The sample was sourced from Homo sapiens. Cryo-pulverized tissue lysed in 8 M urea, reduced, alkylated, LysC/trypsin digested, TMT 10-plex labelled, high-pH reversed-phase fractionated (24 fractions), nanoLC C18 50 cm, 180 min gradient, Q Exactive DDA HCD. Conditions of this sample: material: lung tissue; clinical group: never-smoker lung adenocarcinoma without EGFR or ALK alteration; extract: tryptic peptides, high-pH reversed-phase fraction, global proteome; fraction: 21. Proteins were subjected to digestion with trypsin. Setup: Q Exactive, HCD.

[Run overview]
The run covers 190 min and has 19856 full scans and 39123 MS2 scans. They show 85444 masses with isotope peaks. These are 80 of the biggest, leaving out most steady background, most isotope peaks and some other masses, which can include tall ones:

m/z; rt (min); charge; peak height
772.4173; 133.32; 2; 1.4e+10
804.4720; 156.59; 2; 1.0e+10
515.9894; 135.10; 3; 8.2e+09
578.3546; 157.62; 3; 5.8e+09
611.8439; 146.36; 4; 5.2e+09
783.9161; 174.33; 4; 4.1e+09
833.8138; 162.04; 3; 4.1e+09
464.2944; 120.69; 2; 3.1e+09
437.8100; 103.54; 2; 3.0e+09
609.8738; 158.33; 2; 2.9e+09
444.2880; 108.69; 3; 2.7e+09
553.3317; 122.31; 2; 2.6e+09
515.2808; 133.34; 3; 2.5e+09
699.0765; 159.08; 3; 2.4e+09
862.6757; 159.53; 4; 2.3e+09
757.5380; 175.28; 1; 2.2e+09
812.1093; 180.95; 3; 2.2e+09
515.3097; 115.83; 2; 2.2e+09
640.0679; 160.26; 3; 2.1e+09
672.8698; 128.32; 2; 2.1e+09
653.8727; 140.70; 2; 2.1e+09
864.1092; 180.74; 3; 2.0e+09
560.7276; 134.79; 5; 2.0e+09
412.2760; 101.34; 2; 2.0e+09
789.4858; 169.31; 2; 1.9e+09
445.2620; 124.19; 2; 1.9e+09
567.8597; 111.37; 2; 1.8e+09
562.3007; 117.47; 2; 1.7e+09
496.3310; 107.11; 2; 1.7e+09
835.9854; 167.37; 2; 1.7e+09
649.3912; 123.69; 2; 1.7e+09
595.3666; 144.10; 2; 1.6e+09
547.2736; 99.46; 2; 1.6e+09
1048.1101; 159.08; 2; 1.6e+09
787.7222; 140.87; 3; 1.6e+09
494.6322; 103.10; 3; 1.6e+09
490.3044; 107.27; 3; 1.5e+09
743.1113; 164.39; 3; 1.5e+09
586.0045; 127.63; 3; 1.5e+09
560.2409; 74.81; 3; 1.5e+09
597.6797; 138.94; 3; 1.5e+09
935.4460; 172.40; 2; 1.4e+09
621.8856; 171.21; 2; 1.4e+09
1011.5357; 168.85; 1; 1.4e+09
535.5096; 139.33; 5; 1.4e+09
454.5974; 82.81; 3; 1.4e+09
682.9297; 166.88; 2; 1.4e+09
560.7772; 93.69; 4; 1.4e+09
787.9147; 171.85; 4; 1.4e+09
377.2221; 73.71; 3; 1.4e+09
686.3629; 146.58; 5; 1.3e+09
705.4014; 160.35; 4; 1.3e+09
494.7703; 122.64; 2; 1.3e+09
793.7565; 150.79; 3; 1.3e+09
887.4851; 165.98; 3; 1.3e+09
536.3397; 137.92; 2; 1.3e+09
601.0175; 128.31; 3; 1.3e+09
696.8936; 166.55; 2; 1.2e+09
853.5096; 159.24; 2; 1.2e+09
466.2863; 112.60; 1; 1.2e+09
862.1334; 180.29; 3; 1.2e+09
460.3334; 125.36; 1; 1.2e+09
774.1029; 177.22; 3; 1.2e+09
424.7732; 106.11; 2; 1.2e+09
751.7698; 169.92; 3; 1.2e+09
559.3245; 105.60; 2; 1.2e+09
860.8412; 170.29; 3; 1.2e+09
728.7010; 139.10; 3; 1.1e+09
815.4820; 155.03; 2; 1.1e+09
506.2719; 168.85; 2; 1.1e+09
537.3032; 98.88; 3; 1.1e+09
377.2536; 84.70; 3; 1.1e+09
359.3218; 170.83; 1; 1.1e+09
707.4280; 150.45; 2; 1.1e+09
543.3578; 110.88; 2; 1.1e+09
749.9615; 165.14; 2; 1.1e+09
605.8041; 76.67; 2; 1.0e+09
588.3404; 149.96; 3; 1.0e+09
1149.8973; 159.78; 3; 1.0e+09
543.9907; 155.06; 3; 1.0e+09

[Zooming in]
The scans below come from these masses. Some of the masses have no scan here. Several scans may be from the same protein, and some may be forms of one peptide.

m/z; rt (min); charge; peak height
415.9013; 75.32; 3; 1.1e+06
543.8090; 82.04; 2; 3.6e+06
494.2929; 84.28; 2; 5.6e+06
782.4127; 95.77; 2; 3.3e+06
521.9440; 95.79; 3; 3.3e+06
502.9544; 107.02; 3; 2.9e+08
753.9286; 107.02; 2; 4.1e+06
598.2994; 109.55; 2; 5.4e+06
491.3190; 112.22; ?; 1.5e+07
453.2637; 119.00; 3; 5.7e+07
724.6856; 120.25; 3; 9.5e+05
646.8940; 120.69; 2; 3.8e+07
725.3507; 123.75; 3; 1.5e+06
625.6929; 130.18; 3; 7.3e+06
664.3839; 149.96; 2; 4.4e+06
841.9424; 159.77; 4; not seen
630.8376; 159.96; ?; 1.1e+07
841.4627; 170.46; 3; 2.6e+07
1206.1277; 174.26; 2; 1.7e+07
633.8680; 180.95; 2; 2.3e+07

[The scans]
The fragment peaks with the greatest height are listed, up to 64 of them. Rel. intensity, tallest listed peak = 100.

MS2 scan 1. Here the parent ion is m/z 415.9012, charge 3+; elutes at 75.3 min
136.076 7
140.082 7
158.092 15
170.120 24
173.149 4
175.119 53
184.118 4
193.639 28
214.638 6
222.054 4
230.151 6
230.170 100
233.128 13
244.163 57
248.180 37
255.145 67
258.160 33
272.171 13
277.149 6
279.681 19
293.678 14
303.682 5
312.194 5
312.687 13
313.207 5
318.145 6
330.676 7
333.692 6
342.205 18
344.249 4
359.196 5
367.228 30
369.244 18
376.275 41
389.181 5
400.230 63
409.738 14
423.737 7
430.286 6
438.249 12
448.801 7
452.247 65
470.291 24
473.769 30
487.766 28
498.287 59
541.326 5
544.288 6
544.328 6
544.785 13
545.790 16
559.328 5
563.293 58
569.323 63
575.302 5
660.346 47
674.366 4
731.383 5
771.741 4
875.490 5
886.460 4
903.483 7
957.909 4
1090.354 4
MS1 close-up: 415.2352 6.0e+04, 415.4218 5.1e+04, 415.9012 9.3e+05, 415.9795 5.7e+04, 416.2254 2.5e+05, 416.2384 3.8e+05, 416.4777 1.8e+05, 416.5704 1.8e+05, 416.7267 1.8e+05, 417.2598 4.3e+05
Plausible peptides:
1. (tmt)-REAPYGAPR - 99%
From: Latent-transforming growth factor beta-binding protein 4 (LTBP4, Q8N2S1)
Peak labels:
intact tag: 230.170
y2-NH3: 255.145
b6²⁺: 452.247
b3-NH3: 569.323
y4: 400.230
b2-NH3: 498.287
y5: 563.293
y1: 175.119
y6: 660.346
b2²⁺: 258.160
b1²⁺: 193.639
b7²⁺: 487.766
b4²⁺: 342.205
y1-NH3: 158.092
b3²⁺: 293.678
y2: 272.171
b6: 903.483
b5²⁺: 423.737
imm Y: 136.076
y6²⁺: 330.676
b4-NH3²⁺: 333.692
int PYG: 318.145
int APYG: 389.181
y7: 731.383
a6: 875.490
b6-NH3: 886.460

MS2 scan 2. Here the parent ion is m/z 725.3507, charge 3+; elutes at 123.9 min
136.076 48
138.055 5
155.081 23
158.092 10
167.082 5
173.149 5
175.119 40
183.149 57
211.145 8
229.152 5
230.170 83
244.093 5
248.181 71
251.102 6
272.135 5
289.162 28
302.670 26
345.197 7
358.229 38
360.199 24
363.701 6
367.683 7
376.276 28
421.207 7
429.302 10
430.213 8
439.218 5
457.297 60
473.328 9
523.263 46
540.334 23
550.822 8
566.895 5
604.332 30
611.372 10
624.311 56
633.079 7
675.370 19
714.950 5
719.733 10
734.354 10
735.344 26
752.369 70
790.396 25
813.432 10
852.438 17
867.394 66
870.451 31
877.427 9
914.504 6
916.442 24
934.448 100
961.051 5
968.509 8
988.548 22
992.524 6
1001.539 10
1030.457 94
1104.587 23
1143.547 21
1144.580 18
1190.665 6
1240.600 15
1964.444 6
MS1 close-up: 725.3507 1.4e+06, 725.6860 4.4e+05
Plausible peptides:
1. (tmt)-QVM(ox)ADSGPIYDQTYAGGR - 99%
From: Thrombospondin-2 (THBS2, P35442)
Peak labels:
b7: 934.448
y9: 1030.457
intact tag: 230.170
y7: 752.369
y8: 867.394
b2: 457.297
int PI-CO: 183.149
y6: 624.311
imm Y: 136.076
y5: 523.263
y1: 175.119
b1: 358.229
b7-CH4SO: 870.451
b3: 604.332
y3: 289.162
y7-NH3: 735.344
b5: 790.396
y4: 360.199
b7-H2O: 916.442
int GP: 155.081
b3-CH4SO: 540.334
y10: 1143.547
b4: 675.370
b9: 1144.580
y11: 1240.600
a2: 429.302
y1-NH3: 158.092
b6-CH4SO: 813.432
y7-H2O: 734.354
b4-CH4SO: 611.372
b6: 877.427
int PI: 211.145
y7-H2O²⁺: 367.683
y3-NH3: 272.135
int DQ: 244.093

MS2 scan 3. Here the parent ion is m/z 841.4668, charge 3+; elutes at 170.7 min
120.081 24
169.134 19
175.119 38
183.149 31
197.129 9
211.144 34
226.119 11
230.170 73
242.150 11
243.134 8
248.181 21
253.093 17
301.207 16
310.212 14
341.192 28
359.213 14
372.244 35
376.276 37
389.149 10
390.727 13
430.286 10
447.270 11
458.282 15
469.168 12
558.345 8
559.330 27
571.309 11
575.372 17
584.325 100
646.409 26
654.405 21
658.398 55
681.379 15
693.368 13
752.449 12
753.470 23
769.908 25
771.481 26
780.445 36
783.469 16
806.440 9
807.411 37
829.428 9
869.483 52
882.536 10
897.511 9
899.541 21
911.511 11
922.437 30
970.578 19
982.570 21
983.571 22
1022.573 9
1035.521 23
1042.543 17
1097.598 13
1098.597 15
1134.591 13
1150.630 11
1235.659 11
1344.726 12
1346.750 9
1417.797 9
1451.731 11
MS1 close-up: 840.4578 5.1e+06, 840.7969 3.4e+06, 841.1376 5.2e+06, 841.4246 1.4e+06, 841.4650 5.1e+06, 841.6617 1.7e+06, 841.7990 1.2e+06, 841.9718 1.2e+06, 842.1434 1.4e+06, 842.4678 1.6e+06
Plausible peptides:
1. (tmt)-EVPVVC(cam)EVVSEAIVHAAQK(tmt) - 90%
From: Rab15 effector protein (REP15, Q6BDI9)
Peak labels:
intact tag: 230.170
y1: 376.276
y4: 646.409
b5: 753.470
b4: 654.405
b7: 1042.543
y3: 575.372
y5: 783.469
b2: 458.282
b1: 359.213
y6: 882.536
a2: 430.286
y3-NH3: 558.345

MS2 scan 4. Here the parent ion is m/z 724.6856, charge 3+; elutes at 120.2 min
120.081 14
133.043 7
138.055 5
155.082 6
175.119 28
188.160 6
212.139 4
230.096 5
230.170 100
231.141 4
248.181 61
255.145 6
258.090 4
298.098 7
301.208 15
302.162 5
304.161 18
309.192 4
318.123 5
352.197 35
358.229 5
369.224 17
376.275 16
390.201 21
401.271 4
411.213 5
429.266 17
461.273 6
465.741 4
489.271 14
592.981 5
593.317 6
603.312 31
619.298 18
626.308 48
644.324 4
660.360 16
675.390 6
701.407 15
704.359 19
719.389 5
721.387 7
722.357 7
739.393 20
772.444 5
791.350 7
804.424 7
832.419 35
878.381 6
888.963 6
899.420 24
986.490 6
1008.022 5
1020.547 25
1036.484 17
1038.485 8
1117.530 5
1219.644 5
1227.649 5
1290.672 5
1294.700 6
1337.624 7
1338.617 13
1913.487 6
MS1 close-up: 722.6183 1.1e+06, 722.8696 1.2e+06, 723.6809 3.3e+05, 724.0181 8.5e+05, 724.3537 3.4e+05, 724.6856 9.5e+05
Plausible peptides:
1. (tmt)-C(cam)VNTQPGFHC(cam)LPC(cam)PPR picked at isotope +3 - 99%
From: Thrombospondin-2 (THBS2, P35442)
Peak labels:
intact tag: 230.170
y5: 626.308
b5: 832.419
y3-NH3: 352.197
b3: 603.312
y1: 175.119
y7: 899.420
b1: 390.201
y6: 739.393
b4: 704.359
y3: 369.224
y8: 1036.484
imm F: 120.081
b2: 489.271
y11 13C: 1338.617
int HC(cam): 298.098
y11: 1337.624
a5: 804.424
imm C(cam): 133.043
y2-NH3: 255.145
a2: 461.273
int PG: 155.082
b7: 986.490
int PC(cam)-CO: 230.096
int PC(cam): 258.090

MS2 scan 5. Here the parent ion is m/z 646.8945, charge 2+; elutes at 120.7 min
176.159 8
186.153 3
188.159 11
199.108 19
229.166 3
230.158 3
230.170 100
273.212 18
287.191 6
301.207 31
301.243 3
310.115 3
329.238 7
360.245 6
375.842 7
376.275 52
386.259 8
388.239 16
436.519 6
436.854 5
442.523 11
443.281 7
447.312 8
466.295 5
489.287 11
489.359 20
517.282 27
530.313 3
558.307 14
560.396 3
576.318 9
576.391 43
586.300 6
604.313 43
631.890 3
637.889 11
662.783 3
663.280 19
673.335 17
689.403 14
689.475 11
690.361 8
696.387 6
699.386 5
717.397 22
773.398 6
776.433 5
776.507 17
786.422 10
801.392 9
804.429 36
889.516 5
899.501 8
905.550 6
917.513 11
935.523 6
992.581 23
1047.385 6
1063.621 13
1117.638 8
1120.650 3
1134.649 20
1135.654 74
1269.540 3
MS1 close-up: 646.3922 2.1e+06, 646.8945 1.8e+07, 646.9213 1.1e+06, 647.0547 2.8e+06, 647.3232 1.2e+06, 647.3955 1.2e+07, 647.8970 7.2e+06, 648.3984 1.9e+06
Plausible peptides:
1. (tmt)-ASESISLK(tmt) - 99%
From: LIM domain only protein 7 (LMO7, Q8WWI1)
Peak labels:
intact tag: 230.170
y1: 376.275
b4: 604.313
y3: 576.391
b6: 804.429
b1: 301.207
b3: 517.282
y7: 992.581
b5: 717.397
y2: 489.359
a1: 273.212
y5: 776.507
b2: 388.239
a5: 689.403
parent-H2O²⁺: 637.889
a3: 489.287
b7: 917.513
y4: 689.475
b6-H2O: 786.422
a4: 576.318
b7-H2O: 899.501
b4-H2O: 586.300
y6: 905.550
a2: 360.245
b5-H2O: 699.386
a7: 889.516
a6: 776.433

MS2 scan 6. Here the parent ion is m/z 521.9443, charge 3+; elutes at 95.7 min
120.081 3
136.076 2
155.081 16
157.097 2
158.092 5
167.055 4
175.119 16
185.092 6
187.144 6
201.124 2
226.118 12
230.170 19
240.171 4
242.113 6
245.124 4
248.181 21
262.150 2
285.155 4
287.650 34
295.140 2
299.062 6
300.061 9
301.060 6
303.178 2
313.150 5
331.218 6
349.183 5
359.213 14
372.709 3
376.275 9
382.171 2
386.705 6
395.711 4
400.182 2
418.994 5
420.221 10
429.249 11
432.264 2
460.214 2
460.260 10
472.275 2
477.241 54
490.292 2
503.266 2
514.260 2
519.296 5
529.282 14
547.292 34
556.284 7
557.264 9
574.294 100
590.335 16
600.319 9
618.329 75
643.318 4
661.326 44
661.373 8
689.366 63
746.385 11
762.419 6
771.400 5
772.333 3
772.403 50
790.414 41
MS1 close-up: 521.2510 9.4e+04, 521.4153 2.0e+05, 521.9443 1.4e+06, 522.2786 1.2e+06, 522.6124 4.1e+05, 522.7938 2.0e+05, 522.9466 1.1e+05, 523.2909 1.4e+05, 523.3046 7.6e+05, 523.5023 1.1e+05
Plausible peptides:
1. (tmt)-ETSAATLSPGASSR - 99%
From: Testis-expressed protein 264 (TEX264, Q9Y6I9)
Peak labels:
y6: 574.294
b4: 618.329
b5: 689.366
y5: 477.241
b6-H2O: 772.403
y7: 661.326
b6: 790.414
y6²⁺: 287.650
b3: 547.292
intact tag: 230.170
y1: 175.119
int PG: 155.081
a4: 590.335
b1: 359.213
b3-H2O: 529.282
int PGA: 226.118
b2: 460.260
y4: 420.221
b4-H2O: 600.319
y6-NH3: 557.264
a5: 661.373
y6-H2O: 556.284
a6: 762.419
int SP: 185.092
a1: 331.218
int SPG: 242.113
y1-NH3: 158.092
a3: 519.296
y3: 349.183
int SPGA: 313.150
y2-NH3: 245.124
y7-H2O: 643.318
int SP-CO: 157.097
a2: 432.264
y5-NH3: 460.214
y2: 262.150
int LS: 201.124
int PGASS: 400.182

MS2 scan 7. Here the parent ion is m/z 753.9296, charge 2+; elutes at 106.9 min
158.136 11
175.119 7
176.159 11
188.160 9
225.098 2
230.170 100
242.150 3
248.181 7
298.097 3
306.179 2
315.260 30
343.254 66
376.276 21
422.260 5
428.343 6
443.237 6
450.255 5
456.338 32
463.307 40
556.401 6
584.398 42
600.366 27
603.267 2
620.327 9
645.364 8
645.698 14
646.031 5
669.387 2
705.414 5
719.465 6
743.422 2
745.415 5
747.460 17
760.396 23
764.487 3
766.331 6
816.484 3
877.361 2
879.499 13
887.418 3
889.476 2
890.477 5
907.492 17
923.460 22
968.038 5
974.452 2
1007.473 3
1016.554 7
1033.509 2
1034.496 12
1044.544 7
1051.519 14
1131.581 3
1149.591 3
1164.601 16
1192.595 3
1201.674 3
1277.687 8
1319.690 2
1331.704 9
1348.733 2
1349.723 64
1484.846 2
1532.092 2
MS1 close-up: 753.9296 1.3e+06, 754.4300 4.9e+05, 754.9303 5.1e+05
Plausible peptides:
1. (tmt)-LIQYC(cam)HSK(tmt) - 99%
From: Aldo-keto reductase family 1 member B10 (AKR1B10, O60218) (or a close relative)
Peak labels:
intact tag: 230.170
b1: 343.254
b3: 584.398
y2: 463.307
b2: 456.338
a1: 315.260
y3: 600.366
y4: 760.396
y5: 923.460
y1: 376.276
b5: 907.492
b4: 747.460
y7: 1164.601
y6: 1051.519
a5: 879.499
y6-NH3: 1034.496
a6: 1016.554
b6: 1044.544
a2: 428.343
a4: 719.465
a3: 556.401
parent-NH3²⁺: 745.415
b7: 1131.581
int C(cam)H: 298.097
int IQ: 242.150
y6-H2O: 1033.509
int HS: 225.098
b5-H2O: 889.476

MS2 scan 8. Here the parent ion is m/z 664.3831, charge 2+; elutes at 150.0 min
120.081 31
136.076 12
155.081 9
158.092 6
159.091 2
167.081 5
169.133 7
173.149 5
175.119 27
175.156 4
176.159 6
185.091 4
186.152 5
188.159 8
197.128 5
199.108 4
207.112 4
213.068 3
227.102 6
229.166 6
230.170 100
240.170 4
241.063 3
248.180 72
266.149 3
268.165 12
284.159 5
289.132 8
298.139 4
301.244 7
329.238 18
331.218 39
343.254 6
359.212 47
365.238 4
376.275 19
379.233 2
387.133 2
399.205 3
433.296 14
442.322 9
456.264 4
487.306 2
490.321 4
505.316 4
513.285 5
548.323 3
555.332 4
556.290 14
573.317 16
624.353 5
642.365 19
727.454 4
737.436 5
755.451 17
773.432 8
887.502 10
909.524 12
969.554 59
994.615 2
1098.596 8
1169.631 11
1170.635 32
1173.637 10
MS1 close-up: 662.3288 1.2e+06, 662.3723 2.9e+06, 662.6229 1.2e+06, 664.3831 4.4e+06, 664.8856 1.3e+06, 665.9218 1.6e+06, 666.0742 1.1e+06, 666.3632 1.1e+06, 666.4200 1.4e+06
Plausible peptides:
1. (tmt)-EPVSLPGIMR - 99%
From: LIM domain only protein 7 (LMO7, Q8WWI1)
Peak labels:
intact tag: 230.170
y9: 969.554
b1: 359.212
a1: 331.218
y1: 175.119
b4: 642.365
b5: 755.451
y5: 573.317
y5-NH3: 556.290
int LPG: 268.165
b7: 909.524
y2-NH3: 289.132
y7: 773.432
y1-NH3: 158.092
int PVS: 284.159
b4-H2O: 624.353
b5-H2O: 737.436
b3: 555.332
a5: 727.454
b2: 456.264
int PVS-H2O: 266.149
int PGIM: 399.205

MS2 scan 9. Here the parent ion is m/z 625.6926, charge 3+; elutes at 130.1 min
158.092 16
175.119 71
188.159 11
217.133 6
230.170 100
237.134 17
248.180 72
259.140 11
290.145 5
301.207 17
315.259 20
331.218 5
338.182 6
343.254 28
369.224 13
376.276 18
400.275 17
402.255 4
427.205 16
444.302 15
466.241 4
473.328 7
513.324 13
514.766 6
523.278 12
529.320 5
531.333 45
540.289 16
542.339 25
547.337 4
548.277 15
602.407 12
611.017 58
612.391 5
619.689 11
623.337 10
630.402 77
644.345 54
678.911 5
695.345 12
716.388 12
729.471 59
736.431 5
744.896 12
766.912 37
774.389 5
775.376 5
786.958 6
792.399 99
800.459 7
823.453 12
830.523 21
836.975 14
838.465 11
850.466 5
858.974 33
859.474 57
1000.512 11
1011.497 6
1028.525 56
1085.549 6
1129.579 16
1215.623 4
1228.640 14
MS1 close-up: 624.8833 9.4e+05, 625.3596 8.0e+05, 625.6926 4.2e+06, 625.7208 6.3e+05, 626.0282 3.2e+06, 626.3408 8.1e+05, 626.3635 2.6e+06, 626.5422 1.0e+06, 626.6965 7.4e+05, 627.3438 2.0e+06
Plausible peptides:
1. (tmt)-LTSVVTPRPFGSQTR - 99%
From: LIM domain only protein 7 (LMO7, Q8WWI1)
Peak labels:
intact tag: 230.170
y7: 792.399
b4: 630.402
y1: 175.119
b5: 729.471
y9-NH3: 1028.525
b3: 531.333
y14²⁺: 766.912
b1: 343.254
b8²⁺: 542.339
b6: 830.523
a1: 315.259
y10-NH3: 1129.579
y1-NH3: 158.092
y5: 548.277
b2: 444.302
y11-NH3: 1228.640
b3-H2O: 513.324
a4: 602.407
y6: 695.345
y9²⁺: 523.278
y13²⁺: 716.388
parent-H2O³⁺: 619.689
y2-NH3: 259.140
y11²⁺: 623.337
b13²⁺: 800.459
y9-NH3²⁺: 514.766
y7-NH3: 775.376
y7-H2O: 774.389
b4-H2O: 612.391
b12²⁺: 736.431
y8-NH3²⁺: 466.241

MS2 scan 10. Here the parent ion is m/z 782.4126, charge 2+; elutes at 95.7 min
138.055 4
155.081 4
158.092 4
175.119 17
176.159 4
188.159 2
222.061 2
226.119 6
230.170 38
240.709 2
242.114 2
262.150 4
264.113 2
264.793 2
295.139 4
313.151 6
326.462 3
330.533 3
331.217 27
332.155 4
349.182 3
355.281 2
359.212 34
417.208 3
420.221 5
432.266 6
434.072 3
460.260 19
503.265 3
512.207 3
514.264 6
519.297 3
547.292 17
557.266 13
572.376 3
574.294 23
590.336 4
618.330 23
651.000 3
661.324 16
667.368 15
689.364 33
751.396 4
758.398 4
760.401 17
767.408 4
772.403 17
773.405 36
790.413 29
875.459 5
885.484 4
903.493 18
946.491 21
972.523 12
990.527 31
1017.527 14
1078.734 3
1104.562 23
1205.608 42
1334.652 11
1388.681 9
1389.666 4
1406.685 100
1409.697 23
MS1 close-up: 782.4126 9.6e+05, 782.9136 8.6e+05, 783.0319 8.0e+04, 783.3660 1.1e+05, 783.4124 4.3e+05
Same neutral mass as scan 6, in a different charge state and at about the same time. Shared peaks include scan 6's b5, b6, y1, y2, y3, y4, y6 and y7.
Plausible peptides:
1. (tmt)-ETSAATLSPGASSR - 99%
From: Testis-expressed protein 264 (TEX264, Q9Y6I9)
Peak labels:
y13: 1205.608
intact tag: 230.170
parent-H2O²⁺: 773.405
b1: 359.212
b5: 689.364
b8: 990.527
b6: 790.413
a1: 331.217
y6: 574.294
b4: 618.330
y12: 1104.562
y10: 946.491
b2: 460.260
b7: 903.493
b3: 547.292
y1: 175.119
b6-H2O: 772.403
y7: 661.324
y11: 1017.527
y6-NH3: 557.266
b8-H2O: 972.523
int SPGA: 313.151
a2: 432.266
int PGA: 226.119
y4: 420.221
y9: 875.459
y1-NH3: 158.092
b7-H2O: 885.484
a4: 590.336
int PG: 155.081
y2: 262.150
y3-NH3: 332.155
a3: 519.297
y3: 349.182
int SPG: 242.114

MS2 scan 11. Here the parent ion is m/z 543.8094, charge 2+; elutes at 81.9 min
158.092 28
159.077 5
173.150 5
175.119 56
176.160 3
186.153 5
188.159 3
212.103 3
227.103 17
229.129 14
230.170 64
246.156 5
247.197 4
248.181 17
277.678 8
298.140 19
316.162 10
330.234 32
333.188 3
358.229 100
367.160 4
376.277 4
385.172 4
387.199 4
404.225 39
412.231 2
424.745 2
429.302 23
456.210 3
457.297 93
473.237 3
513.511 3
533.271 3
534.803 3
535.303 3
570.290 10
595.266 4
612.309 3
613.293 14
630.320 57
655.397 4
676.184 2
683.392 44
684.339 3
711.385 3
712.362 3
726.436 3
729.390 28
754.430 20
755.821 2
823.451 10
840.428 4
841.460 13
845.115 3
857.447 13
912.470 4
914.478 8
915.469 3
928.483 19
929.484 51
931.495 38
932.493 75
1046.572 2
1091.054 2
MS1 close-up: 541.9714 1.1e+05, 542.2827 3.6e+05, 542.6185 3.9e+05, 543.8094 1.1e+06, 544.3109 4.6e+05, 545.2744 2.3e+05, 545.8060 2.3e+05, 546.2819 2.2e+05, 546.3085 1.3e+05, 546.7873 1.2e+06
Plausible peptides:
1. (tmt)-QVPEASAR - 99%
From: Septin-1 (SEPTIN1, Q8WYJ6)
Peak labels:
b1: 358.229
b2: 457.297
intact tag: 230.170
y6: 630.320
y1: 175.119
b4: 683.392
y4: 404.225
a1: 330.234
y7: 729.390
y1-NH3: 158.092
a2: 429.302
b5: 754.430
int PEA: 298.140
int PE: 227.103
y6-NH3: 613.293
y2-NH3: 229.129
b6: 841.460
y3-NH3: 316.162
b6-H2O: 823.451
y2: 246.156
int AS: 159.077
a4: 655.397
int PEAS: 385.172
y4-NH3: 387.199
int PEASA: 456.210
y7-H2O: 711.385
y7-NH3: 712.362
y5: 533.271
a5: 726.436
parent-H2O²⁺ 13C: 535.303
y6-H2O: 612.309
parent-H2O²⁺: 534.803
y3: 333.188

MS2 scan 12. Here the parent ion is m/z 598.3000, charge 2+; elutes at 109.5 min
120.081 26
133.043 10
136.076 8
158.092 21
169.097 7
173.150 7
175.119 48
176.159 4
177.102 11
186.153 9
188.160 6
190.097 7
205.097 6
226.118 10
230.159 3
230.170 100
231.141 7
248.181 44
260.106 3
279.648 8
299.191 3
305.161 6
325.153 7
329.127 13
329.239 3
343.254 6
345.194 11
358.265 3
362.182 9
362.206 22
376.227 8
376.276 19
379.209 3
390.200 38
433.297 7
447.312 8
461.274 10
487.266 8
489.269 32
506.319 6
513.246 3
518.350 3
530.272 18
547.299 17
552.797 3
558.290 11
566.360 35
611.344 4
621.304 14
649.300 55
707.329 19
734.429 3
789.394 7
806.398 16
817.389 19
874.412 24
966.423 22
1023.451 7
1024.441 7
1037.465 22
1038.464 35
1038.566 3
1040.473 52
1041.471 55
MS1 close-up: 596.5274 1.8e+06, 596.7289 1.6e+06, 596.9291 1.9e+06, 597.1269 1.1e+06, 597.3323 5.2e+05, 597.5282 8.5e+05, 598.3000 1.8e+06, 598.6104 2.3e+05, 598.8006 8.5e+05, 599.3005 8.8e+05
Plausible peptides:
1. (tmt)-C(cam)VC(cam)PAGFR - 99%
From: Latent-transforming growth factor beta-binding protein 4 (LTBP4, Q8N2S1)
Peak labels:
intact tag: 230.170
b3: 649.300
y1: 175.119
b1: 390.200
b2: 489.269
imm F: 120.081
b6: 874.412
a1: 362.206
y1-NH3: 158.092
y6: 707.329
b5: 817.389
y5-NH3: 530.272
y5: 547.299
y7: 806.398
a3: 621.304
int C(cam)PA: 329.127
int PAG: 226.118
a2: 461.274
imm C(cam): 133.043
y3-NH3: 362.182
a5: 789.394
y2-NH3: 305.161
y3: 379.209

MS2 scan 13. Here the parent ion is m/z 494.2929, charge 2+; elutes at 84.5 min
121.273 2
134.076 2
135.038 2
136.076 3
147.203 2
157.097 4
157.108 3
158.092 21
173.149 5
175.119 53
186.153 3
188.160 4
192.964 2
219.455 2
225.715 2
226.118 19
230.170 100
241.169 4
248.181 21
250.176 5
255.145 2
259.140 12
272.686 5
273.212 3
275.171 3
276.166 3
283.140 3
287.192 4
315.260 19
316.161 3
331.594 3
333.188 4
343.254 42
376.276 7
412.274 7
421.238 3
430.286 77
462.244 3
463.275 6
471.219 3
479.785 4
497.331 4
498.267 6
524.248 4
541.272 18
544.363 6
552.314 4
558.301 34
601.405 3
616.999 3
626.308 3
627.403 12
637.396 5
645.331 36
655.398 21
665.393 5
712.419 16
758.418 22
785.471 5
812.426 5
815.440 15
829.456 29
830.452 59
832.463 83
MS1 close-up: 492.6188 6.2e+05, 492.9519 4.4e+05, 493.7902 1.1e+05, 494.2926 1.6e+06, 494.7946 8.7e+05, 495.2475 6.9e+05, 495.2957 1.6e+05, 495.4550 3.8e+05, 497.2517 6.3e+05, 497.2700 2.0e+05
Plausible peptides:
1. (tmt)-LSPQGTR - 95%
From: Latent-transforming growth factor beta-binding protein 4 (LTBP4, Q8N2S1)
Peak labels:
intact tag: 230.170
b2: 430.286
y1: 175.119
b1: 343.254
y6: 645.331
y5: 558.301
b4: 655.398
y1-NH3: 158.092
int PQ: 226.118
a1: 315.260
y5-NH3: 541.272
b5: 712.419
y2-NH3: 259.140
a4: 627.403
b2-H2O: 412.274
y3: 333.188
y3-NH3: 316.161
int PQG: 283.140
y2: 276.166
y1-H2O: 157.108

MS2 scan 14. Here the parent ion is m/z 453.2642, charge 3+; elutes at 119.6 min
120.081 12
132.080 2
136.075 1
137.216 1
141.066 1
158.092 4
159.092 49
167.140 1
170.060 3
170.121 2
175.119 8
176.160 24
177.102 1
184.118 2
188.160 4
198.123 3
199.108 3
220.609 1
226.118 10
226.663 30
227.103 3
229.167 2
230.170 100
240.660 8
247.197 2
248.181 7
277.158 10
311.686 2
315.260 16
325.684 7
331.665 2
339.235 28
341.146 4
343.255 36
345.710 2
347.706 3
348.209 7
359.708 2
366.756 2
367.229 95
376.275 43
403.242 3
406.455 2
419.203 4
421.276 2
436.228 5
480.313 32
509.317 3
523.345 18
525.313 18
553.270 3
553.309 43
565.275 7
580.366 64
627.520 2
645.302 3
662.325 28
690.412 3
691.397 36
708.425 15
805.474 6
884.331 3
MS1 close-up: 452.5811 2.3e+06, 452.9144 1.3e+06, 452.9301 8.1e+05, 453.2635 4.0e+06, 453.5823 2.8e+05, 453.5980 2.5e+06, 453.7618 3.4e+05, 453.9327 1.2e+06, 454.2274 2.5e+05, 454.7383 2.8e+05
Plausible peptides:
1. (tmt)-HWPQGFK(tmt) - 99%
From: Aldo-keto reductase family 1 member B10 (AKR1B10, O60218) (or a close relative)
Peak labels:
intact tag: 230.170
b1: 367.229
y3: 580.366
imm W: 159.092
b2: 553.309
y1: 376.275
y4-NH3: 691.397
a1: 339.235
a2: 525.313
y2: 523.345
y4: 708.425
imm F: 120.081
b2²⁺: 277.158
int PQ: 226.118
b3²⁺: 325.684
y5: 805.474
y5²⁺: 403.242
y4-H2O: 690.412
int PQ-CO: 198.123
b1²⁺: 184.118

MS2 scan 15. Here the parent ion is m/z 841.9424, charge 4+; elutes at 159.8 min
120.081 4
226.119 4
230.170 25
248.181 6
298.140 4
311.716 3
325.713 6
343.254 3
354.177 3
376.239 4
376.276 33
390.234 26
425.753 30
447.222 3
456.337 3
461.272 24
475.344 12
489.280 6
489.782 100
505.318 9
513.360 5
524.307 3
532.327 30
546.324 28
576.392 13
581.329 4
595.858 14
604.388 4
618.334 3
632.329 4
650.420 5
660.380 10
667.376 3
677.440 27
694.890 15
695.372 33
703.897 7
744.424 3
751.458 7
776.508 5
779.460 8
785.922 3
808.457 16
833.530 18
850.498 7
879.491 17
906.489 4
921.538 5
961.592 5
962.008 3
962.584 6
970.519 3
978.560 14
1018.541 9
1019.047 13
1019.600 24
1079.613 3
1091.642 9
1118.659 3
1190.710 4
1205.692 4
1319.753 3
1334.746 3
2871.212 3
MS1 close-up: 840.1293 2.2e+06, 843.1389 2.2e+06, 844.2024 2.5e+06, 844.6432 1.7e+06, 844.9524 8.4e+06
Plausible peptides:
1. (tmt)-FFGNLAVM(ox)DSPQQIC(cam)ERYPIFVEK(tmt) picked at isotope +2 - 90%
From: 26S proteasome non-ATPase regulatory subunit 5 (PSMD5, Q16401)
Peak labels:
b4: 695.372
y1: 376.276
intact tag: 230.170
b6: 879.491
b5: 808.457
b7: 978.560
y14²⁺ 13C: 1019.047
y2: 505.318
y14²⁺: 1018.541
y4: 751.458
y6: 961.592
b3: 581.329
y3: 604.388
imm F: 120.081
b2: 524.307
a4: 667.376
int PQQ: 354.177

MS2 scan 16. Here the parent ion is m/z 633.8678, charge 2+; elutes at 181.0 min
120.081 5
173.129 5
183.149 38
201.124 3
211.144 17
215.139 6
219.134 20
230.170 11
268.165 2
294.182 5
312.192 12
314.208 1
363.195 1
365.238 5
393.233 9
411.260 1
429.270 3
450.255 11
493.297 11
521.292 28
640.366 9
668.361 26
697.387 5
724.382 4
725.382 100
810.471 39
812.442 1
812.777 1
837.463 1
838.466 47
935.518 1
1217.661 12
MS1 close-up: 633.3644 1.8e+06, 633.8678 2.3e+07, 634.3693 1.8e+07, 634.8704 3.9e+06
Plausible peptides:
1. (tmt)-YGAFGLPITV - 99%
From: Glutathione S-transferase kappa 1 (GSTK1, Q9Y2Q3)
Peak labels:
b5: 725.382
b6: 838.466
a6: 810.471
int LP-CO: 183.149
b3: 521.292
b4: 668.361
y2: 219.134
int LP: 211.144
int PIT: 312.192
b2: 450.255
intact tag: 230.170
a3: 493.297
a4: 640.366
b1: 393.233
int IT: 215.139
a1: 365.238
imm F: 120.081
int PIT-H2O: 294.182
a5: 697.387
y2-H2O: 201.124
y4: 429.270
int GLP: 268.165
y4-H2O: 411.260
b7: 935.518
y3-H2O: 314.208

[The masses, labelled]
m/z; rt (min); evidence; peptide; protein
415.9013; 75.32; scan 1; (tmt)-REAPYGAPR; LTBP4
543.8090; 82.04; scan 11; (tmt)-QVPEASAR; SEPTIN1
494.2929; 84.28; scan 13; (tmt)-LSPQGTR; LTBP4
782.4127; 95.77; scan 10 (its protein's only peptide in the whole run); (tmt)-ETSAATLSPGASSR; TEX264 (rests on one peptide)
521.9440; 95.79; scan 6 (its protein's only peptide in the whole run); (tmt)-ETSAATLSPGASSR; TEX264 (rests on one peptide)
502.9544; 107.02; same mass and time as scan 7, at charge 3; (tmt)-LIQYC(cam)HSK(tmt); AKR1B10 (or a close relative)
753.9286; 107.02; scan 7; (tmt)-LIQYC(cam)HSK(tmt); AKR1B10 (or a close relative)
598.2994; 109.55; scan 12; (tmt)-C(cam)VC(cam)PAGFR; LTBP4
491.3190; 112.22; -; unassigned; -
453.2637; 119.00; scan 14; (tmt)-HWPQGFK(tmt); AKR1B10 (or a close relative)
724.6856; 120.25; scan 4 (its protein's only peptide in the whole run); (tmt)-C(cam)VNTQPGFHC(cam)LPC(cam)PPR picked at isotope +3; THBS2 (rests on one peptide)
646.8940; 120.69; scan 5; (tmt)-ASESISLK(tmt); LMO7
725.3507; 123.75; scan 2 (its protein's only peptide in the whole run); (tmt)-QVM(ox)ADSGPIYDQTYAGGR; THBS2 (rests on one peptide)
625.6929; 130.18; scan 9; (tmt)-LTSVVTPRPFGSQTR; LMO7
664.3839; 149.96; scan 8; (tmt)-EPVSLPGIMR; LMO7
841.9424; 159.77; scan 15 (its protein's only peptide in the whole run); (tmt)-FFGNLAVM(ox)DSPQQIC(cam)ERYPIFVEK(tmt) picked at isotope +2; PSMD5 (rests on one peptide)
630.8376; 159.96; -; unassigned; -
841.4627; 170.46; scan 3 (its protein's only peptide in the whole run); (tmt)-EVPVVC(cam)EVVSEAIVHAAQK(tmt); REP15 (rests on one peptide)
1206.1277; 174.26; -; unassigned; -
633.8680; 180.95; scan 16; (tmt)-YGAFGLPITV; GSTK1

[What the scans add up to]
- Scans 1, 12 and 13: 3 peptides of Latent-transforming growth factor beta-binding protein 4 (LTBP4, Q8N2S1). These scans cover residues 578-584, 696-703 and 1462-1470 of its 1624 residues.
- Scans 2 and 4: 2 peptides of Thrombospondin-2 (THBS2, P35442). These scans cover residues 610-625 and 1132-1149 of its 1172 residues.
- Scans 5, 8 and 9: 3 peptides of LIM domain only protein 7 (LMO7, Q8WWI1). These scans cover residues 908-922, 1184-1191 and 1497-1506 of its 1683 residues.
- Scans 7 and 14: 2 peptides of Aldo-keto reductase family 1 member B10 (AKR1B10, O60218). These scans cover residues 111-117 and 196-203 of its 316 residues. Each could also come from a close relative.